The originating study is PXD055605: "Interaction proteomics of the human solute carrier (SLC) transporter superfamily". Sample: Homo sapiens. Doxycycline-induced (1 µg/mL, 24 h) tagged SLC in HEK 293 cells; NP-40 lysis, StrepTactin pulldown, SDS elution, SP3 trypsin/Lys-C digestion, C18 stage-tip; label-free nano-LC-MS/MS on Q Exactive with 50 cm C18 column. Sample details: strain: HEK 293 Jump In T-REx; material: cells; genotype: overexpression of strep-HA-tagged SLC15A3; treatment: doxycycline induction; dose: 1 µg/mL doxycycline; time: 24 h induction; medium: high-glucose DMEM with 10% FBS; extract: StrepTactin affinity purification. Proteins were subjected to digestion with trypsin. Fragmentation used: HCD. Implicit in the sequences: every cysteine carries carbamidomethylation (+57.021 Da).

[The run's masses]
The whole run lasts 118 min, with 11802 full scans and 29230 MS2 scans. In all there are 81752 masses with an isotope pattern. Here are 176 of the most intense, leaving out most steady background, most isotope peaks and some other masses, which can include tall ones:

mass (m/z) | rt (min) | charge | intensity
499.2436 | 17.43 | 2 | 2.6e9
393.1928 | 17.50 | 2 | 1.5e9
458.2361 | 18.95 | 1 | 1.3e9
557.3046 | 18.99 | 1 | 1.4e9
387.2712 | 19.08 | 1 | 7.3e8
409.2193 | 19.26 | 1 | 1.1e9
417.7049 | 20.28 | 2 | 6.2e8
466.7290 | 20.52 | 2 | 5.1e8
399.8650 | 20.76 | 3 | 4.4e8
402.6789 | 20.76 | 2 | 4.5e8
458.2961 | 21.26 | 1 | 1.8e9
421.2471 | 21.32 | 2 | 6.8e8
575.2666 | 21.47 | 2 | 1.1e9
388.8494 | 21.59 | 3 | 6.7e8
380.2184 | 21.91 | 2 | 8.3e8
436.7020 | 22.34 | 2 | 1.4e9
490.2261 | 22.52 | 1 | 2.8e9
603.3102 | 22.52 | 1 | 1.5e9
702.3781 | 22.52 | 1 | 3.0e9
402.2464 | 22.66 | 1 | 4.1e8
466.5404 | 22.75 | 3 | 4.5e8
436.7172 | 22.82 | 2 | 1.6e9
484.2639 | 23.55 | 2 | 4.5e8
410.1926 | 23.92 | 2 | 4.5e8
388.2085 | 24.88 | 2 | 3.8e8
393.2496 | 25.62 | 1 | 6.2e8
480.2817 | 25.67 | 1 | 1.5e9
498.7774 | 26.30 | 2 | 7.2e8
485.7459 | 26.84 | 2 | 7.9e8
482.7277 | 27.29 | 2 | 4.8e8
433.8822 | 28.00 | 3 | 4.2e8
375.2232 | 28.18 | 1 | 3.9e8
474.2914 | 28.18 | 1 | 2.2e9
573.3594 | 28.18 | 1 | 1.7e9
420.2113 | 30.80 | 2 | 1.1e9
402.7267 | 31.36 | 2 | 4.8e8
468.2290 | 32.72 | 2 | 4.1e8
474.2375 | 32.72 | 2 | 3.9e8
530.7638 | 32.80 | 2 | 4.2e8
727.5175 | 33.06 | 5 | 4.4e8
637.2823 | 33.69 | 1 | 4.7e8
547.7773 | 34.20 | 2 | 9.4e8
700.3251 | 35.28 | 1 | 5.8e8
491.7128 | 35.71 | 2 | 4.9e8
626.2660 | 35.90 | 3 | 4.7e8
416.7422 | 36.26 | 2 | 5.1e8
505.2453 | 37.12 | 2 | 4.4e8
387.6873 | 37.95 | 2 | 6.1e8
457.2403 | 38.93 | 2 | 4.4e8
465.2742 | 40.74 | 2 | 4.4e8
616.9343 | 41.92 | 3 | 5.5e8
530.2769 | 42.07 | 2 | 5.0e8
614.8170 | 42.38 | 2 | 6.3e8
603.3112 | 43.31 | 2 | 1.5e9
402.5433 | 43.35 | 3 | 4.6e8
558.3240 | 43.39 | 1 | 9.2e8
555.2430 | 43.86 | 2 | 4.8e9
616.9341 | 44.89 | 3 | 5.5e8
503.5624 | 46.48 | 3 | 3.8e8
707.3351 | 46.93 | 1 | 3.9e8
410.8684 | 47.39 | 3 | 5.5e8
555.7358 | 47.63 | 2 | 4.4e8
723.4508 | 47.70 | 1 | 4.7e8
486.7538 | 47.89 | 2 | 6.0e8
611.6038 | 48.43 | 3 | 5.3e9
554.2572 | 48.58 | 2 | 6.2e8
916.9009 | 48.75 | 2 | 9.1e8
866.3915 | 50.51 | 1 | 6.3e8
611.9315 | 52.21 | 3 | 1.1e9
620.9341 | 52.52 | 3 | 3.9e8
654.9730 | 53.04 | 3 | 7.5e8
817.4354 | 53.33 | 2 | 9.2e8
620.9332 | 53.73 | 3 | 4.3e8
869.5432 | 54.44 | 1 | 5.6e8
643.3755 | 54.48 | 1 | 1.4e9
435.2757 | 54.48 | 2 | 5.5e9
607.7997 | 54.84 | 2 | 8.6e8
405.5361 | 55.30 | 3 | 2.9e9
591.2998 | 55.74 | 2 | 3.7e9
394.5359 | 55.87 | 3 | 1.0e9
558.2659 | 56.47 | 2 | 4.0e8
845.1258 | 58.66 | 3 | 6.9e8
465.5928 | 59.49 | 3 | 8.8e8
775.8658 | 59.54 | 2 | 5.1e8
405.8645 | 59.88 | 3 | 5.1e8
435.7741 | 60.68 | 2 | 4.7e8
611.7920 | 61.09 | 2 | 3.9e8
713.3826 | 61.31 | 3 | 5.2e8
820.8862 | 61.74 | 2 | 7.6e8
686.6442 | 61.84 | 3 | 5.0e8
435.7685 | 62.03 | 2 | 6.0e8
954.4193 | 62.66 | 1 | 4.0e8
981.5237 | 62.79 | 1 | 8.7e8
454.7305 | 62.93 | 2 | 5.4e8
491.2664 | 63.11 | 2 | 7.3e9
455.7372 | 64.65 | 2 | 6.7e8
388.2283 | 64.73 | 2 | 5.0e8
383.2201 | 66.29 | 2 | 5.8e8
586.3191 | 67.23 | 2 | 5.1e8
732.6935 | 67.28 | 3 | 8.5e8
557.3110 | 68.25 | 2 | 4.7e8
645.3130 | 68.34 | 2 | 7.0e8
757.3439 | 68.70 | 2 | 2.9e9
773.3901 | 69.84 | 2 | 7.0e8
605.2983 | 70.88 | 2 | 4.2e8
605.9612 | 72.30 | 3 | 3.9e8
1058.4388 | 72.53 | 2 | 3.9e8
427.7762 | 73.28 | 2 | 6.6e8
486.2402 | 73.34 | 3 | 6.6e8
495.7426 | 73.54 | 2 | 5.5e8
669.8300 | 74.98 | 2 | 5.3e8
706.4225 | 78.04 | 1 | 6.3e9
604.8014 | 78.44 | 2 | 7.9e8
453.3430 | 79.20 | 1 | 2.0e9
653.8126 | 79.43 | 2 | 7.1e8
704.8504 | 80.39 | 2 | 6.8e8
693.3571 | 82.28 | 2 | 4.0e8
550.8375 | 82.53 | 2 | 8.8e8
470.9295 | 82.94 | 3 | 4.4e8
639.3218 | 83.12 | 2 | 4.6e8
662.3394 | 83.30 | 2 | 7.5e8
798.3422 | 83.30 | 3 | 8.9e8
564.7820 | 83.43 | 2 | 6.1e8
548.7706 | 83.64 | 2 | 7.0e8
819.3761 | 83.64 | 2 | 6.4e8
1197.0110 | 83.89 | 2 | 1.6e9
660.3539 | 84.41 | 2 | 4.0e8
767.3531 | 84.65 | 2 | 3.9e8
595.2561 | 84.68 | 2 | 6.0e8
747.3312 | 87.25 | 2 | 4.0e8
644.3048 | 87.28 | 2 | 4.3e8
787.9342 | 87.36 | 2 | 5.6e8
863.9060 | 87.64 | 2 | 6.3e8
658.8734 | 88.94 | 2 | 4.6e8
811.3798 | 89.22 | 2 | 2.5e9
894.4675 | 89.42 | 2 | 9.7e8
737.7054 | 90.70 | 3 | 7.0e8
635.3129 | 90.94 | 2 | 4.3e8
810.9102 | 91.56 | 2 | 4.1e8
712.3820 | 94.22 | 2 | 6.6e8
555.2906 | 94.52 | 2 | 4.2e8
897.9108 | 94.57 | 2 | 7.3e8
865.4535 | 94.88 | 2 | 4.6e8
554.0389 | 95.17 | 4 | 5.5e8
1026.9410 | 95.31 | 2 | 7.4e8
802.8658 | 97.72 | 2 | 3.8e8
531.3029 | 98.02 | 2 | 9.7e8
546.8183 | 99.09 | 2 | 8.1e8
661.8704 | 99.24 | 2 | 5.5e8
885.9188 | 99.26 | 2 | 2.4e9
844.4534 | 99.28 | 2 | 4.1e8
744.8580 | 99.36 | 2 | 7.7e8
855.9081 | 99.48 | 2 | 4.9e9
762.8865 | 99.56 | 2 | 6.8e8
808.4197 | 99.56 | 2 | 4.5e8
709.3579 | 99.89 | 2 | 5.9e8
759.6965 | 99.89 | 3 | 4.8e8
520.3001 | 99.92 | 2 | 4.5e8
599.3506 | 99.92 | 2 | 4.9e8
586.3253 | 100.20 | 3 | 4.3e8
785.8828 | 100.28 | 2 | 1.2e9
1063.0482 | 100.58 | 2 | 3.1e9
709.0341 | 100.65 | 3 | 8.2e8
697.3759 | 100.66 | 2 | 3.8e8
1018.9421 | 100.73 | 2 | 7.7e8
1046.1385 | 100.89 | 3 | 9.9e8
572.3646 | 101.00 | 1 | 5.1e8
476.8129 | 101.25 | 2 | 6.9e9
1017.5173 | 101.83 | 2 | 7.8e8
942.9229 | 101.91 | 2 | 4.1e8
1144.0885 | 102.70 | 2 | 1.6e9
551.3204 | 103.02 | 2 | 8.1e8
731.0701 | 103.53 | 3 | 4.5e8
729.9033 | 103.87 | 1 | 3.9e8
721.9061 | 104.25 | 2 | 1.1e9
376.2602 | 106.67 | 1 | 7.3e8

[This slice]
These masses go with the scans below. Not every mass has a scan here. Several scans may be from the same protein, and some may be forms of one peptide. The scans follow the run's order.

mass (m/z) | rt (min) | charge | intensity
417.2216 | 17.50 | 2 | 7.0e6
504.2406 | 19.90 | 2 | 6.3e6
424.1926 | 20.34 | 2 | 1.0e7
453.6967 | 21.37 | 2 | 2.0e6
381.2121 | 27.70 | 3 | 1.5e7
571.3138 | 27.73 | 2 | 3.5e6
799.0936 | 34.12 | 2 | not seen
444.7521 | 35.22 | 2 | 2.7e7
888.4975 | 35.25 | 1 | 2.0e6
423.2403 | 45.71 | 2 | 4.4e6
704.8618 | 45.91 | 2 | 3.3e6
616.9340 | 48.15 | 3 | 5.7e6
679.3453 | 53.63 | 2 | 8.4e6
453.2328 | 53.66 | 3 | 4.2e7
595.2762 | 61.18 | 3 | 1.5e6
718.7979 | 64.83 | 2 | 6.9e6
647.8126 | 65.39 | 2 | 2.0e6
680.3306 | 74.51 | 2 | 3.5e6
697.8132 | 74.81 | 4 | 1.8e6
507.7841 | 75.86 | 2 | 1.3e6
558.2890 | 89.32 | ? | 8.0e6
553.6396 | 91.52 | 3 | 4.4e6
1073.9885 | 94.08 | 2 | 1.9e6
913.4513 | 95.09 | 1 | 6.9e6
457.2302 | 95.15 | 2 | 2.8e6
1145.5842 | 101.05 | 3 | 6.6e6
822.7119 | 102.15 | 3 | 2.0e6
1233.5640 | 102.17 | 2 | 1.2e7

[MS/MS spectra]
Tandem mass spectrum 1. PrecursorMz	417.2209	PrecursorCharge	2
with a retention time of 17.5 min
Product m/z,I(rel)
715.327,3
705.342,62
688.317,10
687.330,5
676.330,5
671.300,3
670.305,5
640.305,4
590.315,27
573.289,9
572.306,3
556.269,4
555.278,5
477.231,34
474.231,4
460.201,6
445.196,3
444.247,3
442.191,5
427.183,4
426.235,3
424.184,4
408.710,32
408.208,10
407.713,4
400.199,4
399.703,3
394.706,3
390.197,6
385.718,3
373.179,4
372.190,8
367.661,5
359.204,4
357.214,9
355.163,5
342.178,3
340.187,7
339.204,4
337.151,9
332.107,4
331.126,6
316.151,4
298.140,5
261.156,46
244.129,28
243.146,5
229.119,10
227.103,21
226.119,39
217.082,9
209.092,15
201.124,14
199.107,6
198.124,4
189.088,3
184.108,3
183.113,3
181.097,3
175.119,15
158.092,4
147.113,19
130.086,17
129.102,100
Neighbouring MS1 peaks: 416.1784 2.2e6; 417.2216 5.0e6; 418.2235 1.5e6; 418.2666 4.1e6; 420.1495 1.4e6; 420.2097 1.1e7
Proposed peptides:
#1 KDISENK, probability 99%
From: Heat shock cognate 71 kDa protein (HSPA8, P11142)
Ion assignments: y1-H2O (129.102), y1-NH3 (130.086), y1 (147.113), internal IS-H2O (183.113), internal SE-CO (189.088), internal IS (201.124), internal SE (217.082), b2-H2O (226.119), b2-NH3 (227.103), internal DI (229.119), y2-H2O (243.146), b2 (244.129), y2 (261.156), internal DIS-H2O (298.140), internal DIS (316.151), internal SEN (331.126), b3-H2O (339.204), b3-NH3 (340.187), b3 (357.214), y3-H2O (372.190), y3 (390.197), parent-NH3(2+) (408.710), b4-H2O (426.235), b4 (444.247), internal DISE (445.196), y4-NH3 (460.201), y4 (477.231), b5-H2O (555.278), y5-H2O (572.306), b5 (573.289), y5 (590.315), b6-NH3 (670.305), b6 (687.330), y6-NH3 (688.317), y6 (705.342)

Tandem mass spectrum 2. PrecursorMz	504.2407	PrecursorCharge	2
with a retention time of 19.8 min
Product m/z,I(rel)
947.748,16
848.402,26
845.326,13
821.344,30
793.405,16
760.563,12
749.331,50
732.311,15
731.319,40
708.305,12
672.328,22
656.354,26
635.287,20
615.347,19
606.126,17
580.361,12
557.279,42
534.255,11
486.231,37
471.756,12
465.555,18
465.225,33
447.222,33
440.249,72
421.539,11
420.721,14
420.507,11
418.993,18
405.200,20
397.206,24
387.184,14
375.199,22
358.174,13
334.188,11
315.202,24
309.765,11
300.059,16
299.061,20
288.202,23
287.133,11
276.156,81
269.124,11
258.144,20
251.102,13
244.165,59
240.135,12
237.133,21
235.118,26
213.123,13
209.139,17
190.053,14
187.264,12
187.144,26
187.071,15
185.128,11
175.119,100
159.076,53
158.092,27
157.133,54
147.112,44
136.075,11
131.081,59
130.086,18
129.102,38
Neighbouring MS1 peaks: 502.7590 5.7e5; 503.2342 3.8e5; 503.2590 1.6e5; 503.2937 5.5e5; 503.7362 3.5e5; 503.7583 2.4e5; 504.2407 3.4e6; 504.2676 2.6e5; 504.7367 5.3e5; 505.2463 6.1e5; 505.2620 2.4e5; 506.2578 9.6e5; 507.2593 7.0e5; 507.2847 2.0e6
Proposed peptides:
#1 SAVNTEEEK picked at isotope +1, probability 99%
From: Alpha-mannosidase 2 (MAN2A1, Q16706)
Ion assignments: y1-H2O (129.102), y1-NH3 (130.086), a2 (131.081), y1 (147.112), b2 (159.076), b3-H2O (240.135), b3 (258.144), y2 (276.156), y3-H2O (387.184), y3 (405.200), y5 (635.287), b7 (731.319), y6 (749.331), y7 (848.402)

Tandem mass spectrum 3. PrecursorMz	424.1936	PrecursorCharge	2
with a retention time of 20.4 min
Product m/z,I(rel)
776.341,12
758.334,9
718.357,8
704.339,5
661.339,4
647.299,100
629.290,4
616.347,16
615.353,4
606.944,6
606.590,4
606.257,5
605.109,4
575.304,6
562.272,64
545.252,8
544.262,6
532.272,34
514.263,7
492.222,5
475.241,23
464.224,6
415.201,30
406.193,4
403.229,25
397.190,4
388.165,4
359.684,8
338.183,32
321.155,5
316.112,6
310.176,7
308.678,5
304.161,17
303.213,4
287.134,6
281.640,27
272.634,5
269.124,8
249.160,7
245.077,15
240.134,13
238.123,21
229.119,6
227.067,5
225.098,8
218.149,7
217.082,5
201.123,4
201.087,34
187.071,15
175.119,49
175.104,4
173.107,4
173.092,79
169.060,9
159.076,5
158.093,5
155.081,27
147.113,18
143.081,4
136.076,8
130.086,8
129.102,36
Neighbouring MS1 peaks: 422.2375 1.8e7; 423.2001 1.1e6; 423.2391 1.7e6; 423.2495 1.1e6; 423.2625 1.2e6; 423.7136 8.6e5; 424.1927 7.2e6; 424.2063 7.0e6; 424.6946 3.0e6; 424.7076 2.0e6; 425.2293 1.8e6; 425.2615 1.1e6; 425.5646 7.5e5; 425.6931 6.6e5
Proposed peptides:
#1 EADEQQK, probability 55%
#2 AEDEQQK, probability 25%
The peaks leave doubt about the order of one residue pair.
From: Dynein axonemal heavy chain 2 (DNAH2, Q9P225), if the peptide is right
Ion assignments under the best match: y1-H2O (129.102), y1-NH3 (130.086), y1 (147.113), a2 (173.092), b2 (201.087), b3 (316.112), y3 (403.229), y4-H2O (514.263), y4 (532.272), y5-H2O (629.290), y5 (647.299)

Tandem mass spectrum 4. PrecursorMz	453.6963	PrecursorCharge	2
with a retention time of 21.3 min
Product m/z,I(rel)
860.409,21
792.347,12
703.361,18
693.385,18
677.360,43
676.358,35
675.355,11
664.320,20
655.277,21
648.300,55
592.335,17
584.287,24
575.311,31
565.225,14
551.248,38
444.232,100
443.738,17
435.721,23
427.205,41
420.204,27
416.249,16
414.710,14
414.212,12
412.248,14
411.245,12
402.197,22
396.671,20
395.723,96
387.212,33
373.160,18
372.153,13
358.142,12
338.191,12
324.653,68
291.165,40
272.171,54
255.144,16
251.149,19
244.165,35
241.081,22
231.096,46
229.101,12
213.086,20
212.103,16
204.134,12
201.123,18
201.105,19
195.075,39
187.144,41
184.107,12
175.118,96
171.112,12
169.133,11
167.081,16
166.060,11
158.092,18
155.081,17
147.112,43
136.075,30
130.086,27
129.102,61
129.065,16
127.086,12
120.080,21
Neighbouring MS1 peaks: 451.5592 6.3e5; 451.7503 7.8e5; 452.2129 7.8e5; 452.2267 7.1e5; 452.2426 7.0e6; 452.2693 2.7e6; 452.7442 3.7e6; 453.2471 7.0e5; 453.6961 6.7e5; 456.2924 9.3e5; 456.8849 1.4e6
Proposed peptides:
#1 EEPMESGK, probability 99%
From: Anoctamin-10 (ANO10, Q9NW15)
Ion assignments: y1-H2O (129.102), y1-NH3 (130.086), y1 (147.112), y2 (204.134), a2 (231.096), b2-H2O (241.081), y3 (291.165), y6(2+) (324.653), internal EPM (358.142), y4-H2O (402.197), y4 (420.204), y5 (551.248), y6 (648.300)

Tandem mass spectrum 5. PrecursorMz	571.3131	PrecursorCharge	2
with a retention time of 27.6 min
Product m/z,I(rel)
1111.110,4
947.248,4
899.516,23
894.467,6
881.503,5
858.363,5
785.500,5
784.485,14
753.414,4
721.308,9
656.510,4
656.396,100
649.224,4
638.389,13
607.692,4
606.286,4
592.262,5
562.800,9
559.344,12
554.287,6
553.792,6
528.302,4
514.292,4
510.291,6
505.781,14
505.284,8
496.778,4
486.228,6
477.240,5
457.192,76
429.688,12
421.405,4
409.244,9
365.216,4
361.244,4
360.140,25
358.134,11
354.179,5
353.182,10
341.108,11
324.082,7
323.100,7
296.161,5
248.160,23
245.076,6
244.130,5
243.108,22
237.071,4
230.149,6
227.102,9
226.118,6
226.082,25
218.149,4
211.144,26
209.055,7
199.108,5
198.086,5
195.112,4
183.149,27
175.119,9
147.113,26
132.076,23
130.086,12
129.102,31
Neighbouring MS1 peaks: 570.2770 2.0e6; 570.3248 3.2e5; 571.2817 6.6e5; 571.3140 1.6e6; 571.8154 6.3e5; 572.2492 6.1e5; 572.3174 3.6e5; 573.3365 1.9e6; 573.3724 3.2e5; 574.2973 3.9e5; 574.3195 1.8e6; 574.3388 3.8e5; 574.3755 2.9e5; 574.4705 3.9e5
Proposed peptides:
#1 NQDKPPTLTK, probability 99%
From: Ceramide synthase 5 (CERS5, Q8N5B7)
Ion assignments: y1-H2O (129.102), y1-NH3 (130.086), y1 (147.113), internal PP (195.112), internal PT (199.108), b2-NH3 (226.082), y2-H2O (230.149), b2 (243.108), internal DK (244.130), y2 (248.160), internal PPT (296.161), b3-NH3 (341.108), b3 (358.134), y3 (361.244), internal PPTL (409.244), b4 (486.228), y9-H2O(2+) (505.284), y9-NH3(2+) (505.781), internal PPTLT (510.291), y9(2+) (514.292), y5 (559.344), parent-NH3(2+) (562.800), y6-H2O (638.389), y6 (656.396), y7 (784.485), y8-H2O (881.503), b8 (894.467), y8 (899.516)

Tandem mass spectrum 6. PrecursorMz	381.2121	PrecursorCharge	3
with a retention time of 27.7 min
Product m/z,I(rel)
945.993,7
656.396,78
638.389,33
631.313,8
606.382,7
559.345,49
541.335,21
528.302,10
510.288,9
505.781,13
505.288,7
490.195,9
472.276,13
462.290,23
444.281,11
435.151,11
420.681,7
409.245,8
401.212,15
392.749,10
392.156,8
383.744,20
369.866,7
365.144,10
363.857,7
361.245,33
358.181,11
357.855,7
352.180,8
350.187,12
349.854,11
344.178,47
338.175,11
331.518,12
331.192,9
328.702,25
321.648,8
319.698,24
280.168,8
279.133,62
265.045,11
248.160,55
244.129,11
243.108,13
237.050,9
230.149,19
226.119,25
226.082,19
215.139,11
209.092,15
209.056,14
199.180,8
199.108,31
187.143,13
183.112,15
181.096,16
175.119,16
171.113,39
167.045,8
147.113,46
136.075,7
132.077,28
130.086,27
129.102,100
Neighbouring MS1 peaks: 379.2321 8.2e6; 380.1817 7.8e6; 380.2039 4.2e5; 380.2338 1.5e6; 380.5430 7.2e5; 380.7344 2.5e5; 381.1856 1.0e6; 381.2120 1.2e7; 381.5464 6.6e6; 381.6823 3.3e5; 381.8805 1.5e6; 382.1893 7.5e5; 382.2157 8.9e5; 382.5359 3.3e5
The same neutral mass as scan 5, in a different charge state and at about the same time. Recurring here: that scan's b2, y1, y2, y3, y5 and y6.
Proposed peptides:
#1 NQDKPPTLTK, probability 99%
From: Ceramide synthase 5 (CERS5, Q8N5B7)
Ion assignments: y1-H2O (129.102), y1-NH3 (130.086), y1 (147.113), internal PT-CO (171.113), internal PT-H2O (181.096), internal TL-CO (187.143), internal PT (199.108), internal TL (215.139), b2-NH3 (226.082), y2-H2O (230.149), b2 (243.108), internal DK (244.129), y2 (248.160), y6-H2O(2+) (319.698), y6(2+) (328.702), y3 (361.245), y7-H2O(2+) (383.744), y7(2+) (392.749), internal PPTL (409.245), y4-H2O (444.281), y4 (462.290), y9-H2O(2+) (505.288), y9-NH3(2+) (505.781), internal PPTLT (510.288), y5-H2O (541.335), y5 (559.345), y6-H2O (638.389), y6 (656.396)

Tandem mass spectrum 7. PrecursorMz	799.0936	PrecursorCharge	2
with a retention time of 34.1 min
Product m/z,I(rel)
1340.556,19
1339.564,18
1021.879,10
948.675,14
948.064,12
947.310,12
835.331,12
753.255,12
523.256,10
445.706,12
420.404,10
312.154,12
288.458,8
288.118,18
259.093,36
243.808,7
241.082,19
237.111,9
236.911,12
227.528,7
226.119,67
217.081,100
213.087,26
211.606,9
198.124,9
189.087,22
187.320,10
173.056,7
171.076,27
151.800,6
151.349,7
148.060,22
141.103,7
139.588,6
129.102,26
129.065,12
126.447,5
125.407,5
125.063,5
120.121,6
Proposed peptides: no peptide assigned

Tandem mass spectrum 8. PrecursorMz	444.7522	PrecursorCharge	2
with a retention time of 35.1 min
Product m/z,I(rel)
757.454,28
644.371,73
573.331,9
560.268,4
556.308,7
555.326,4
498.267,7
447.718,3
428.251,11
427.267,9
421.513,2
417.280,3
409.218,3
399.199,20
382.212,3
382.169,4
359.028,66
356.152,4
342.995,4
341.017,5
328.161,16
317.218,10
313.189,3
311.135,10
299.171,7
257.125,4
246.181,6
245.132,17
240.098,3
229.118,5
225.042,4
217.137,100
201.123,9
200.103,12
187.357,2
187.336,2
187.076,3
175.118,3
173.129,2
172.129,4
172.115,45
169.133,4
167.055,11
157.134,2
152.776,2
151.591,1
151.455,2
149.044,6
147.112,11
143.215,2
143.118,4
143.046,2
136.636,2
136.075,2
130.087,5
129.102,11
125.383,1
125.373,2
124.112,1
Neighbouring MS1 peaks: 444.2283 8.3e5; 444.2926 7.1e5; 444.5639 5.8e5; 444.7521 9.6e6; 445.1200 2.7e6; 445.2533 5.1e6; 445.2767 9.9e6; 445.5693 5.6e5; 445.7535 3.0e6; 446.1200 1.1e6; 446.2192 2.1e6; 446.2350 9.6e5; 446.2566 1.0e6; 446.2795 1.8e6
Proposed peptides:
#1 MLAQQAVK, probability 99%
From: Dolichyl-diphosphooligosaccharide--protein glycosyltransferase subunit 2 (RPN2, P04844)
Ion assignments: y1-H2O (129.102), y1-NH3 (130.087), y1 (147.112), internal AQ (200.103), a2 (217.137), b2 (245.132), y2 (246.181), internal QQ (257.125), internal QAV (299.171), y3 (317.218), internal AQQ (328.161), internal AQQA (399.199), y4-H2O (427.267), y4-NH3 (428.251), y5-NH3 (556.308), y5 (573.331), y6 (644.371), y7 (757.454)

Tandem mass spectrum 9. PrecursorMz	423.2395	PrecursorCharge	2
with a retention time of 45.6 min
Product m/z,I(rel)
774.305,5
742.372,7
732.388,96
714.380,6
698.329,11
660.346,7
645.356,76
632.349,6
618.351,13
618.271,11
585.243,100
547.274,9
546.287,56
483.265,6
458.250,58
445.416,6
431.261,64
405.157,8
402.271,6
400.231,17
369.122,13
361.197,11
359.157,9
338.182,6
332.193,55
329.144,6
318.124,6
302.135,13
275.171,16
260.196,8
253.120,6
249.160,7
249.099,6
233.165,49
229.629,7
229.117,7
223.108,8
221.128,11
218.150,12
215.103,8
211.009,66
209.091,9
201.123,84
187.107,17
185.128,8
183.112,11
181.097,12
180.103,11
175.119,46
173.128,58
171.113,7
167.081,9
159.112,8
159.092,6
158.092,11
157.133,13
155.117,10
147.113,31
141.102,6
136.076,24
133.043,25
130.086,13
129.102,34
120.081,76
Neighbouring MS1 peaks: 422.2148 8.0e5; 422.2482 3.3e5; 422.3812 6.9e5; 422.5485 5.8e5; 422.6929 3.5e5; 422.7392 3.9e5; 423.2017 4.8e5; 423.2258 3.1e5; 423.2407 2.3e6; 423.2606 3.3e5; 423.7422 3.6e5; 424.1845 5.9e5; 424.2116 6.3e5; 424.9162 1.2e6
Proposed peptides:
#1 LSVDVGGAK, probability 99%
From: Proton-coupled zinc antiporter SLC30A5 (SLC30A5, Q8TAD4)
Ion assignments: y1-H2O (129.102), y1-NH3 (130.086), y1 (147.113), internal SV-CO (159.112), a2 (173.128), b2-H2O (183.112), internal SV (187.107), b2 (201.123), internal VD (215.103), y2 (218.150), y3 (275.171), internal SVD (302.135), internal DVGG (329.144), y4 (332.193), y5 (431.261), y6 (546.287), y7 (645.356), y8-H2O (714.380), y8 (732.388)

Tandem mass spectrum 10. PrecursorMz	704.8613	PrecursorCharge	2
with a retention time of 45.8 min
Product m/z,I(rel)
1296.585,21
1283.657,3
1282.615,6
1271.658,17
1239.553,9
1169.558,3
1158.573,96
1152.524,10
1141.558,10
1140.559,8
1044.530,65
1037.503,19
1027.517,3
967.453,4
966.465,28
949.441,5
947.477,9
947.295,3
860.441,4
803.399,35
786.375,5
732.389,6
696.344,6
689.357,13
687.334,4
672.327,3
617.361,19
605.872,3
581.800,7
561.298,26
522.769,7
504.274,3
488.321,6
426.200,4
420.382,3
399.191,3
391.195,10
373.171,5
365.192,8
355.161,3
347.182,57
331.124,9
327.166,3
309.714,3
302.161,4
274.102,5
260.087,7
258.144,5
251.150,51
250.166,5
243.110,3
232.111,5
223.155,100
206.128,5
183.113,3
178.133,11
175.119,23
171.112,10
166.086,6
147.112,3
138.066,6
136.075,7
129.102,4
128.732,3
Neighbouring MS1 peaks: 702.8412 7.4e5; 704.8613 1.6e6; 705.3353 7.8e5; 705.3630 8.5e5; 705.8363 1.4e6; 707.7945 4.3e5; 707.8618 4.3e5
Proposed peptides:
#1 HINPSQDELTVR, probability 99%
From: Adhesion G-protein coupled receptor G2 (ADGRG2, Q8IZP9)
Ion assignments: y1 (175.119), a2 (223.155), b2 (251.150), internal SQD (331.124), b3-H2O (347.182), b3 (365.192), y4 (488.321), y9(2+) (522.769), y5 (617.361), parent-NH3(2+) (696.344), y6 (732.389), y7 (860.441), y8 (947.477), y9 (1044.530), y10-H2O (1140.559), y10-H2O+i (1141.558), y10 (1158.573), y11 (1271.658)

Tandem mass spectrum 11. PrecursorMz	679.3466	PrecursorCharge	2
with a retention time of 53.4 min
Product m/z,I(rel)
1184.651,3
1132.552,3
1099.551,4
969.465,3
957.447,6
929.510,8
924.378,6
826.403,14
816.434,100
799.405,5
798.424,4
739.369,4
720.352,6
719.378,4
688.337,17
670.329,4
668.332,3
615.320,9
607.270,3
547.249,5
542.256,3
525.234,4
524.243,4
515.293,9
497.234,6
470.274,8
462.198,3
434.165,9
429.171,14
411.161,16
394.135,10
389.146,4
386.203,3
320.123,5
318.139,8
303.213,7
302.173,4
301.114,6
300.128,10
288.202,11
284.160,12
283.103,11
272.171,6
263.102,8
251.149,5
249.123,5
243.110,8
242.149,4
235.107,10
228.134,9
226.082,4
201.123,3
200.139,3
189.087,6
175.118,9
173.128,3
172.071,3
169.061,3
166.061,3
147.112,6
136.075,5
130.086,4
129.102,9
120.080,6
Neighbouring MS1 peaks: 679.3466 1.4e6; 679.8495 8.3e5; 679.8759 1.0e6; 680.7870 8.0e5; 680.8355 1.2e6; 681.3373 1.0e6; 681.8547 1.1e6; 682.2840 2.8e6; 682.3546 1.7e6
Proposed peptides:
#1 EGNQIPGFPDRK, probability 99%
From: Rab-like protein 3 (RABL3, Q5HYI8)
Ion assignments: imm F (120.080), y1-H2O (129.102), y1-NH3 (130.086), y1 (147.112), b2-H2O (169.061), internal GN (172.071), internal QI (242.149), internal NQ (243.110), b3-H2O (283.103), internal GNQ (300.128), b3 (301.114), y2 (303.213), b4-H2O (411.161), b4 (429.171), y4 (515.293), b5-H2O (524.243), b5-NH3 (525.234), b5 (542.256), internal PGFPDR (670.329), y6 (719.378), y7-H2O (798.424), y7-NH3 (799.405), y7 (816.434), y8 (929.510)

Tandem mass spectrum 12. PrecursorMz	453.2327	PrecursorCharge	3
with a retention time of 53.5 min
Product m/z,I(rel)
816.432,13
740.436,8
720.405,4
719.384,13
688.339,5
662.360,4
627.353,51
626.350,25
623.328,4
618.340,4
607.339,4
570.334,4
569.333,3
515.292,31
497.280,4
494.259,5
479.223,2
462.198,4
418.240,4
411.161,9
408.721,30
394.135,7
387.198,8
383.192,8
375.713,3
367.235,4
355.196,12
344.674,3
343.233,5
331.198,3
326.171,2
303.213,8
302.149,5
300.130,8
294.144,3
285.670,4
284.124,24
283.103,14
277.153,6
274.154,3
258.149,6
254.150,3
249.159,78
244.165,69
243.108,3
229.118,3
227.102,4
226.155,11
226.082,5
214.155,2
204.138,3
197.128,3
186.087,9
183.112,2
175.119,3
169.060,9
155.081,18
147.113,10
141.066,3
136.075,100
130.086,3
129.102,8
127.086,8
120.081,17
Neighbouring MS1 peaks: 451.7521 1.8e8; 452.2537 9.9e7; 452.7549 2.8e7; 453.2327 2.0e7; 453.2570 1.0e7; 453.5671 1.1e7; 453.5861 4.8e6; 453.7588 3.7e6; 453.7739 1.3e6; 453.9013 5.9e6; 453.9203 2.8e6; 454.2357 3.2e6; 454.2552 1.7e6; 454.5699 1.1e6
Same neutral mass as scan 11, in a different charge state and at about the same time. Recurring here: scan 11's y1, y2, y4, y6 and y7.
Proposed peptides:
#1 EGNQIPGFPDRK, probability 99%
From: Rab-like protein 3 (RABL3, Q5HYI8)
Ion assignments: imm F (120.081), y1-H2O (129.102), y1-NH3 (130.086), y1 (147.113), b2-H2O (169.060), y4(2+) (258.149), b3-H2O (283.103), internal GNQ (300.130), internal PGF (302.149), y2 (303.213), y7(2+) (408.721), b4-H2O (411.161), y3 (418.240), y4-H2O (497.280), y4 (515.292), y5 (662.360), y6 (719.384), y7 (816.432)

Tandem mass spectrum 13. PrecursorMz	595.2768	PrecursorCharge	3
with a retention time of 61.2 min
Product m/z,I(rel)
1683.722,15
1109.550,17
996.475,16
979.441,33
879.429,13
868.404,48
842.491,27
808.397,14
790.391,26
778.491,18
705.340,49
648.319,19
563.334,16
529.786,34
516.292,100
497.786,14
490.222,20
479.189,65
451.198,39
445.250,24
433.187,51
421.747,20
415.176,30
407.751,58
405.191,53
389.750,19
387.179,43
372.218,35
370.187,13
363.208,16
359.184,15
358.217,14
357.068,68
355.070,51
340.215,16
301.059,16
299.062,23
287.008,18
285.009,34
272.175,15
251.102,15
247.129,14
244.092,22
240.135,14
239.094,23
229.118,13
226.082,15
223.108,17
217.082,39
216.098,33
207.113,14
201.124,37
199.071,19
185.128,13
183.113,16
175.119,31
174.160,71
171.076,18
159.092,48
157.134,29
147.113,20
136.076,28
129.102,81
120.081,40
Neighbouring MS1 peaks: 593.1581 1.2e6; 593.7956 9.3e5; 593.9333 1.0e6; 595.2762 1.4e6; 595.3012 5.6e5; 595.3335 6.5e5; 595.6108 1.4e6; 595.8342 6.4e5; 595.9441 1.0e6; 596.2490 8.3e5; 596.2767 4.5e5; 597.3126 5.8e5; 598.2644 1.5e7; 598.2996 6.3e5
Proposed peptides:
#1 NESGTWIQYGEEKDK, probability 99%
From: Zinc finger CCCH-type antiviral protein 1 (ZC3HAV1, Q7Z2W4)
Ion assignments: y1-H2O (129.102), imm Y (136.076), y1 (147.113), imm W (159.092), a2 (216.098), b2-H2O (226.082), b2 (244.092), y8-NH3(2+) (490.222), y5 (648.319), y6 (705.340), y7 (868.404), y8-NH3 (979.441), y9 (1109.550)

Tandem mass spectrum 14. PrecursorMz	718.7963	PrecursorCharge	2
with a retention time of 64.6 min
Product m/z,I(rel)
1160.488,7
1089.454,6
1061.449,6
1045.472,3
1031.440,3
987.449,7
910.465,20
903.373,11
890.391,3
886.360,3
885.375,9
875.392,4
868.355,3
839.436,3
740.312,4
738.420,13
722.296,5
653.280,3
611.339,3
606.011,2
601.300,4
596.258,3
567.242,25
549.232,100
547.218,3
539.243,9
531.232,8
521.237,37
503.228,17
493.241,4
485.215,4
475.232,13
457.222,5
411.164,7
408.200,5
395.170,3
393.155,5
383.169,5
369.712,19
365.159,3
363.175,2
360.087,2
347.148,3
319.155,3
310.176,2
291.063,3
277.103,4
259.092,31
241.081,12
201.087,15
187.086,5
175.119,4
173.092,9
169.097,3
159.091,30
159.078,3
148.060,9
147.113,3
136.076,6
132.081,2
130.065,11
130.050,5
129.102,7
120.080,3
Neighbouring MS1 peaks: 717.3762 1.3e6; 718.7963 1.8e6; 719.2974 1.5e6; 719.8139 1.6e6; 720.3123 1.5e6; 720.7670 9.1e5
Proposed peptides:
#1 VNGHMGGSYWAEE, probability 99%
From: Ceramide synthase 5 (CERS5, Q8N5B7)
Ion assignments: y1-H2O (130.050), imm Y (136.076), y1 (148.060), imm W (159.091), y2-H2O (259.092), y2 (277.103), b4 (408.200), b5-H2O (521.237), b5 (539.243), b6 (596.258), b7 (653.280), b8-H2O (722.296), b8 (740.312), b9-H2O (885.375), b9-NH3 (886.360), b9 (903.373), b10 (1089.454), b11 (1160.488)

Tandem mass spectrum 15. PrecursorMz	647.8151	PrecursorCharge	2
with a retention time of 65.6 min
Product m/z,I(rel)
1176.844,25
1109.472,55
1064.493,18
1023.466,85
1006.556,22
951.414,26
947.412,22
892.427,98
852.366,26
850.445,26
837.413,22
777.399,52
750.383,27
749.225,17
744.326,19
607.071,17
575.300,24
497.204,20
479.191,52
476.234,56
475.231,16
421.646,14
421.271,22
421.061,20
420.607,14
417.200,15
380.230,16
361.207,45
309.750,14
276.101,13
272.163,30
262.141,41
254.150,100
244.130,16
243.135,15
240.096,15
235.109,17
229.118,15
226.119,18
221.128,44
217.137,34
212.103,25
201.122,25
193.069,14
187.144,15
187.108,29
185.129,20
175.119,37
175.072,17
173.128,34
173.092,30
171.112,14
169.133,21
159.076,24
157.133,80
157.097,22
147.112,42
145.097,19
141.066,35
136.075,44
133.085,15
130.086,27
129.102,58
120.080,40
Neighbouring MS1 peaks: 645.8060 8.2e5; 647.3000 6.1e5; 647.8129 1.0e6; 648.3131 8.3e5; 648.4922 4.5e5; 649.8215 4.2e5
Proposed peptides:
#1 GTIMDTTVDVDK, probability 99%
From: Dehydrogenase/reductase SDR family member 7B (DHRS7B, Q6IAN0)
Ion assignments: y1-H2O (129.102), y1-NH3 (130.086), b2-H2O (141.066), y1 (147.112), b2 (159.076), y2-H2O (244.130), b3-H2O (254.150), y2 (262.141), b3 (272.163), y3 (361.207), internal DTTV (417.200), y4 (476.234), y5 (575.300), y7 (777.399), y8 (892.427), y9 (1023.466)

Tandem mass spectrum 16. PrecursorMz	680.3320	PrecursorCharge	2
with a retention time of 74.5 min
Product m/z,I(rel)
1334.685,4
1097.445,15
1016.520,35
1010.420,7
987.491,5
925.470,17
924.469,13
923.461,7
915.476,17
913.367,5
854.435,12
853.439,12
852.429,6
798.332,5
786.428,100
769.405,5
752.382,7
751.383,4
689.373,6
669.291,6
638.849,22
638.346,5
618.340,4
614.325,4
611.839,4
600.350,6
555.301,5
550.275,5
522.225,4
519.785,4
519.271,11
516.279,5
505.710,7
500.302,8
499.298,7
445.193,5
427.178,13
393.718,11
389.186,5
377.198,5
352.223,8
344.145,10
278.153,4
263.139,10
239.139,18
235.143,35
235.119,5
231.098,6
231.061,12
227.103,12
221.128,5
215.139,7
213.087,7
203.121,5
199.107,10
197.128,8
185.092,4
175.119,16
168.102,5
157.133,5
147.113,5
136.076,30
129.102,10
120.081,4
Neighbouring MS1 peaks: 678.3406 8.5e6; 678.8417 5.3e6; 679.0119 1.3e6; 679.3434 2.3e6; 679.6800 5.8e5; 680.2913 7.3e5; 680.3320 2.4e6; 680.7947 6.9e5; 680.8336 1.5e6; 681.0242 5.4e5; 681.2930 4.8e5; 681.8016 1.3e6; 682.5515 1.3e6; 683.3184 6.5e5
Proposed peptides:
#1 DDITEPAVCALR, probability 99%
From: Junction plakoglobin (JUP, P14923)
Ion assignments: y1 (175.119), b2 (231.061), b3 (344.145), y7(2+) (393.718), b4-H2O (427.178), b4 (445.193), y4 (519.271), y5 (618.340), y6 (689.373), y7-NH3 (769.405), y7 (786.428), y8 (915.476), y9 (1016.520)

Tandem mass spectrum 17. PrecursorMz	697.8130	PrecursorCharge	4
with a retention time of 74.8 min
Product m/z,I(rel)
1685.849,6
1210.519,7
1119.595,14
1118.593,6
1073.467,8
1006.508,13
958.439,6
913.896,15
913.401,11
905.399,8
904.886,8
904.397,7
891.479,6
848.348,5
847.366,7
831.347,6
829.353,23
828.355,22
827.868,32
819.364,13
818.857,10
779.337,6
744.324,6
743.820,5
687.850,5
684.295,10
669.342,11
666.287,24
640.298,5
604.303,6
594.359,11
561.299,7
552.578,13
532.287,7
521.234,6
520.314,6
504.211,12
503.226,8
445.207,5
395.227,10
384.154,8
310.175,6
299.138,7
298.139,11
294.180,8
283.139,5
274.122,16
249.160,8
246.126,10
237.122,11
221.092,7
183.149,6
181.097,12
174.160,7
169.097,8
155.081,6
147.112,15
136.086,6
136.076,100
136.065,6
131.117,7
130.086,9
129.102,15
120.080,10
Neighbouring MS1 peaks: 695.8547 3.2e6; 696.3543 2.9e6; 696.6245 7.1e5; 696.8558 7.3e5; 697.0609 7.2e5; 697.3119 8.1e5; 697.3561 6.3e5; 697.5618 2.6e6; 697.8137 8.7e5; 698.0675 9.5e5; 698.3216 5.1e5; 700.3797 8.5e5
Proposed peptides: unassigned

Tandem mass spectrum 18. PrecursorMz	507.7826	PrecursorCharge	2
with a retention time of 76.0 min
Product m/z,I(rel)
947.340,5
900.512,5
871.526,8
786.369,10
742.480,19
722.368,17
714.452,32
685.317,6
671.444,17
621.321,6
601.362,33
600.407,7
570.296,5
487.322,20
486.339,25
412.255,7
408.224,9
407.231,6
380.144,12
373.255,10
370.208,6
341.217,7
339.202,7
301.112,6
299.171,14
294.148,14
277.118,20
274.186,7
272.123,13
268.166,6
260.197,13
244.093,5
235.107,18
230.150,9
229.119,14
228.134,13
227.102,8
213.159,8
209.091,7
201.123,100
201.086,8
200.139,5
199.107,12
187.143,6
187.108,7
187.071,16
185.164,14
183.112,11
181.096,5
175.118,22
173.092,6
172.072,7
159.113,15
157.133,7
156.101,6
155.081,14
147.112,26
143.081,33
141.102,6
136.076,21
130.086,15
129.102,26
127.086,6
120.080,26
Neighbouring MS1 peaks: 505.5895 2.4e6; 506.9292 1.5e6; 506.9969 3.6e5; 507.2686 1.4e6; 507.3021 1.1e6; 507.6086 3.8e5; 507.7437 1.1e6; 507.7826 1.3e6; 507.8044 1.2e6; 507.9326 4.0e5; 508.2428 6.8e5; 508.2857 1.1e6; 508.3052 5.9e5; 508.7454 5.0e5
Proposed peptides:
#1 GGGELDLVVR, probability 99%
From: Tubulin epsilon and delta complex protein 1 (TEDC1, Q86SX3)
Ion assignments: b3 (172.072), y1 (175.118), y2 (274.186), b4 (301.112), y3 (373.255), y4 (486.339), y5 (601.362), y6 (714.452), y8 (900.512)
Probably co-isolated: AAEAAINILK, charge 2, m/z 507.30; its peaks: b2 (143.081), y1 (147.112), y2 (260.197), b3 (272.123), y4 (487.322), y5 (600.407), y6 (671.444), y7 (742.480), y8 (871.526)

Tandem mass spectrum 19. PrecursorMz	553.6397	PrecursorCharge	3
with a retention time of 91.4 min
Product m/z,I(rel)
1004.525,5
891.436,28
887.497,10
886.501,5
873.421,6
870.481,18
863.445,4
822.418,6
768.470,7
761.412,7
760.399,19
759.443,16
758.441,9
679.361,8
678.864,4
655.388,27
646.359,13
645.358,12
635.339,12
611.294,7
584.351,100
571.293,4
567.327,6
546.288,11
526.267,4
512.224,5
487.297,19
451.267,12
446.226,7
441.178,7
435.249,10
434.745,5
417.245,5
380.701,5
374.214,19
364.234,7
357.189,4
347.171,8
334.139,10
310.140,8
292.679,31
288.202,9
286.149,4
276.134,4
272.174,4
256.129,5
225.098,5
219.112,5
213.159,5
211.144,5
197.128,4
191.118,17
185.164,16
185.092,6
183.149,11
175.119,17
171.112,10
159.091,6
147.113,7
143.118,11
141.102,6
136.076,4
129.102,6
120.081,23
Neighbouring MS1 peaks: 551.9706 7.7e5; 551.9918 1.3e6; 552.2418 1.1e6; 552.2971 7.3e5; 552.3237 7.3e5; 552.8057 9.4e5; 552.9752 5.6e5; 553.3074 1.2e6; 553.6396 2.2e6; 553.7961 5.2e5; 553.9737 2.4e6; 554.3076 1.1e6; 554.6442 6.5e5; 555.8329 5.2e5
Proposed peptides:
#1 LLHSPPDMLAPLAQR, probability 99%
From: Adhesion G-protein coupled receptor G2 (ADGRG2, Q8IZP9)
Ion assignments: y1 (175.119), internal PL-CO (183.149), internal SP (185.092), internal PL (211.144), internal HS (225.098), y2-NH3 (286.149), y5(2+) (292.679), internal PPD (310.140), y3-NH3 (357.189), b3 (364.234), y3 (374.214), b7(2+) (380.701), internal PPDM (441.178), b8(2+) (446.226), b4 (451.267), y4 (487.297), y5-NH3 (567.327), y5 (584.351), y6 (655.388), b13(2+) (678.864), b7 (760.399), y7 (768.470), a8 (863.445), b8-H2O (873.421), b8 (891.436), b9 (1004.525)

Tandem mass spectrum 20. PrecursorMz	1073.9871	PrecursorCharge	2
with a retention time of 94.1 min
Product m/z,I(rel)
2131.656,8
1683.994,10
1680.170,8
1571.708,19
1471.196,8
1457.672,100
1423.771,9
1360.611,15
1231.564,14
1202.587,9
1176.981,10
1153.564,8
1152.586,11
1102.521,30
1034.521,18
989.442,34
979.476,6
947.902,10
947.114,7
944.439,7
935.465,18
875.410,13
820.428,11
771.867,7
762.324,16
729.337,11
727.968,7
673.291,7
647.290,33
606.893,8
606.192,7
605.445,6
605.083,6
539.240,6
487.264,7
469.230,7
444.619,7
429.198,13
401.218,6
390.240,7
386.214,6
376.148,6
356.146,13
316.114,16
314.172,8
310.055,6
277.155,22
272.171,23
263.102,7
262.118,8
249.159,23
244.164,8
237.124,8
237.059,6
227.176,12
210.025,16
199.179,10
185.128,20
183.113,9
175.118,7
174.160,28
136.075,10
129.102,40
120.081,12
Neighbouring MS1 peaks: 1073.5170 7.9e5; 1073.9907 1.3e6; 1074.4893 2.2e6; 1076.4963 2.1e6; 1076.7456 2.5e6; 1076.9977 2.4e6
Proposed peptides:
#1 LAEDFNPEEINLDCTNPR, probability 99%
From: Rab-like protein 3 (RABL3, Q5HYI8)
Ion assignments: imm F (120.081), y1 (175.118), b2 (185.128), internal FN (262.118), internal DF (263.102), y2 (272.171), b3 (314.172), internal AED (316.114), internal PEE (356.146), y3 (386.214), b4 (429.198), internal PEEI (469.230), y4 (487.264), y5 (647.290), b6-NH3 (673.291), y12(2+) (729.337), y6 (762.324), y7 (875.410), y8 (989.442), y9 (1102.521), y10 (1231.564), y11 (1360.611), y12 (1457.672), y13 (1571.708)

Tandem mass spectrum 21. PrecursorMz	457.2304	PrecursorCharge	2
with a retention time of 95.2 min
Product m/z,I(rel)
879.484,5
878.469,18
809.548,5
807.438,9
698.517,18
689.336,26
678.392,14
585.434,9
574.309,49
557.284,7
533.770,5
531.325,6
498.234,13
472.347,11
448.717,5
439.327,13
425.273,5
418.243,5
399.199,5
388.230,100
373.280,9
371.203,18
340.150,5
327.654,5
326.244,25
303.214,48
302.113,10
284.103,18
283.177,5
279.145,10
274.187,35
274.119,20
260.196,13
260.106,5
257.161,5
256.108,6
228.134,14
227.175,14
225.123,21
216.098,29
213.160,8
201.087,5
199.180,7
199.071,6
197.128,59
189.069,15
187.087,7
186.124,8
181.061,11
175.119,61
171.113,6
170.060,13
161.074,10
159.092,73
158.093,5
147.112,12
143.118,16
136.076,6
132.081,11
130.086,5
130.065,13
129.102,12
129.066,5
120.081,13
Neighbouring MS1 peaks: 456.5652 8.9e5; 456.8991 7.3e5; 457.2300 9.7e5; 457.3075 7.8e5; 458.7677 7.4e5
Proposed peptides:
#1 (-17.03)-QLDWNVR, probability 99%
From: Ceramide synthase 5 (CERS5, Q8N5B7)
Ion assignments: y1-NH3 (158.093), imm W (159.092), y1 (175.119), a2 (197.128), b2 (225.123), y2-NH3 (257.161), internal DW-CO (274.119), y2 (274.187), y4-NH3(2+) (279.145), internal DW (302.113), b3 (340.150), y3-NH3 (371.203), y3 (388.230), parent-NH3(2+) (448.717), y4-NH3 (557.284), y4 (574.309), y5 (689.336)

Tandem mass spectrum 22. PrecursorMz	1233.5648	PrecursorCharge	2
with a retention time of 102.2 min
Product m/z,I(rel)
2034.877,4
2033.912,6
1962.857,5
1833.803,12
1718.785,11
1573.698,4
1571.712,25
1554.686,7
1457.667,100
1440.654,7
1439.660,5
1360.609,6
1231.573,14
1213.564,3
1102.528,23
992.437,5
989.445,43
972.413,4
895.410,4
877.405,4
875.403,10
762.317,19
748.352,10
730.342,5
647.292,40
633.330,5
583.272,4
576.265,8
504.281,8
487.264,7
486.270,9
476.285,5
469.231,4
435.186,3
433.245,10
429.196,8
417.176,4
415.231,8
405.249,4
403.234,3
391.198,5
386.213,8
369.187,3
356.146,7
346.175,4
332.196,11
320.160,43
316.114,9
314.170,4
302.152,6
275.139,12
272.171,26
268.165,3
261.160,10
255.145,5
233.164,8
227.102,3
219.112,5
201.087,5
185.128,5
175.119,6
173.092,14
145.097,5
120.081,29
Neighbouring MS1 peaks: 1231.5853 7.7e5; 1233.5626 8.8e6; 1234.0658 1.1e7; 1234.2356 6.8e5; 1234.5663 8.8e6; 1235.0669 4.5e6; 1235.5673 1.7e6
Relative to scan 20, this peptide measures about 319.16 Da heavier. Recurring here: scan 20's y6, y7, y8, y9, y10, y11, y12 and y13. Shifted by that mass: that scan's b2 to 504.281 (b5 here), b3 to 633.330 (b6 here), b4 to 748.352 (b7 here).
Proposed peptides:
#1 TAFLAEDFNPEEINLDCTNPR, probability 99%
From: Rab-like protein 3 (RABL3, Q5HYI8)
Ion assignments: imm F (120.081), a2 (145.097), b2 (173.092), y1 (175.119), internal LA (185.128), internal AE (201.087), internal AF (219.112), internal PE (227.102), internal FL-CO (233.164), y2-NH3 (255.145), internal FL (261.160), y2 (272.171), b3-H2O (302.152), internal LAE (314.170), internal AED (316.114), b3 (320.160), internal AFL (332.196), internal PEE (356.146), y3-NH3 (369.187), y3 (386.213), internal AFLA (403.234), a4 (405.249), b4-H2O (415.231), internal LAED (429.196), b4 (433.245), internal PEEI (469.231), a5 (476.285), b5-H2O (486.270), y4 (487.264), b5 (504.281), internal PEEIN (583.272), b6 (633.330), y5 (647.292), b7-H2O (730.342), b7 (748.352), y6 (762.317), y7 (875.403), b8-H2O (877.405), b8 (895.410), y8-NH3 (972.413), y8 (989.445), b9-NH3 (992.437), y9 (1102.528), y10-H2O (1213.564), y10 (1231.573), y11 (1360.609), y12-H2O (1439.660), y12-NH3 (1440.654), y12 (1457.667), y13-NH3 (1554.686), y13 (1571.712), b14-H2O (1573.698), y14 (1718.785), y15 (1833.803), y16 (1962.857)

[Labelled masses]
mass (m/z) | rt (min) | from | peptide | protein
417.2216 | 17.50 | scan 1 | KDISENK | HSPA8
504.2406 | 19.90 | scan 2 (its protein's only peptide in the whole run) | SAVNTEEEK picked at isotope +1 | MAN2A1 (rests on one peptide)
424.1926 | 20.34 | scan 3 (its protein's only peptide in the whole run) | EADEQQK (uncertain) | DNAH2, if the peptide is right (rests on one peptide)
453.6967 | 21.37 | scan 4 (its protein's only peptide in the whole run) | EEPMESGK | ANO10 (rests on one peptide)
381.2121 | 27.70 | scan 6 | NQDKPPTLTK | CERS5
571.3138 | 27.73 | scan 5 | NQDKPPTLTK | CERS5
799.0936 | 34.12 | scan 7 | unknown | -
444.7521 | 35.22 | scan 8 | MLAQQAVK | RPN2
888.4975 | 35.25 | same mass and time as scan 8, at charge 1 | MLAQQAVK | RPN2
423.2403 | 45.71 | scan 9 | LSVDVGGAK | SLC30A5
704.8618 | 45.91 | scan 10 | HINPSQDELTVR | ADGRG2
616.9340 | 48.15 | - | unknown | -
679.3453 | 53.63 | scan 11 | EGNQIPGFPDRK | RABL3
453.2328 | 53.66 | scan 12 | EGNQIPGFPDRK | RABL3
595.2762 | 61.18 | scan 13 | NESGTWIQYGEEKDK | ZC3HAV1
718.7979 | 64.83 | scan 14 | VNGHMGGSYWAEE | CERS5
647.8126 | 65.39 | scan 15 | GTIMDTTVDVDK | DHRS7B
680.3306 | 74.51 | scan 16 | DDITEPAVCALR | JUP
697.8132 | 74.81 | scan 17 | unknown | -
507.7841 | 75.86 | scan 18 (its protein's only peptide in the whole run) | GGGELDLVVR | TEDC1 (rests on one peptide)
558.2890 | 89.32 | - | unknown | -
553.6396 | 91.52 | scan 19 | LLHSPPDMLAPLAQR | ADGRG2
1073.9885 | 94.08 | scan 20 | LAEDFNPEEINLDCTNPR | RABL3
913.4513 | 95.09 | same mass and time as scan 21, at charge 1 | (-17.03)-QLDWNVR | CERS5
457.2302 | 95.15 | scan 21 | (-17.03)-QLDWNVR | CERS5
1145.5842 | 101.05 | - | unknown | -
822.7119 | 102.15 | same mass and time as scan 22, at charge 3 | TAFLAEDFNPEEINLDCTNPR | RABL3
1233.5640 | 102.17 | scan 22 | TAFLAEDFNPEEINLDCTNPR | RABL3

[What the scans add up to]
- Scans 5, 6, 14 and 21: 3 peptides of Ceramide synthase 5 (CERS5, Q8N5B7). These scans cover residues 114-120, 131-140 and 380-392 of its 392 residues.
- Scans 10 and 19: 2 peptides of Adhesion G-protein coupled receptor G2 (ADGRG2, Q8IZP9). These scans cover residues 408-422 and 558-569 of its 1017 residues.
- Scans 11, 12, 20 and 22: 3 peptides of Rab-like protein 3 (RABL3, Q5HYI8). These scans cover residues 164-184 and 212-223 of its 236 residues.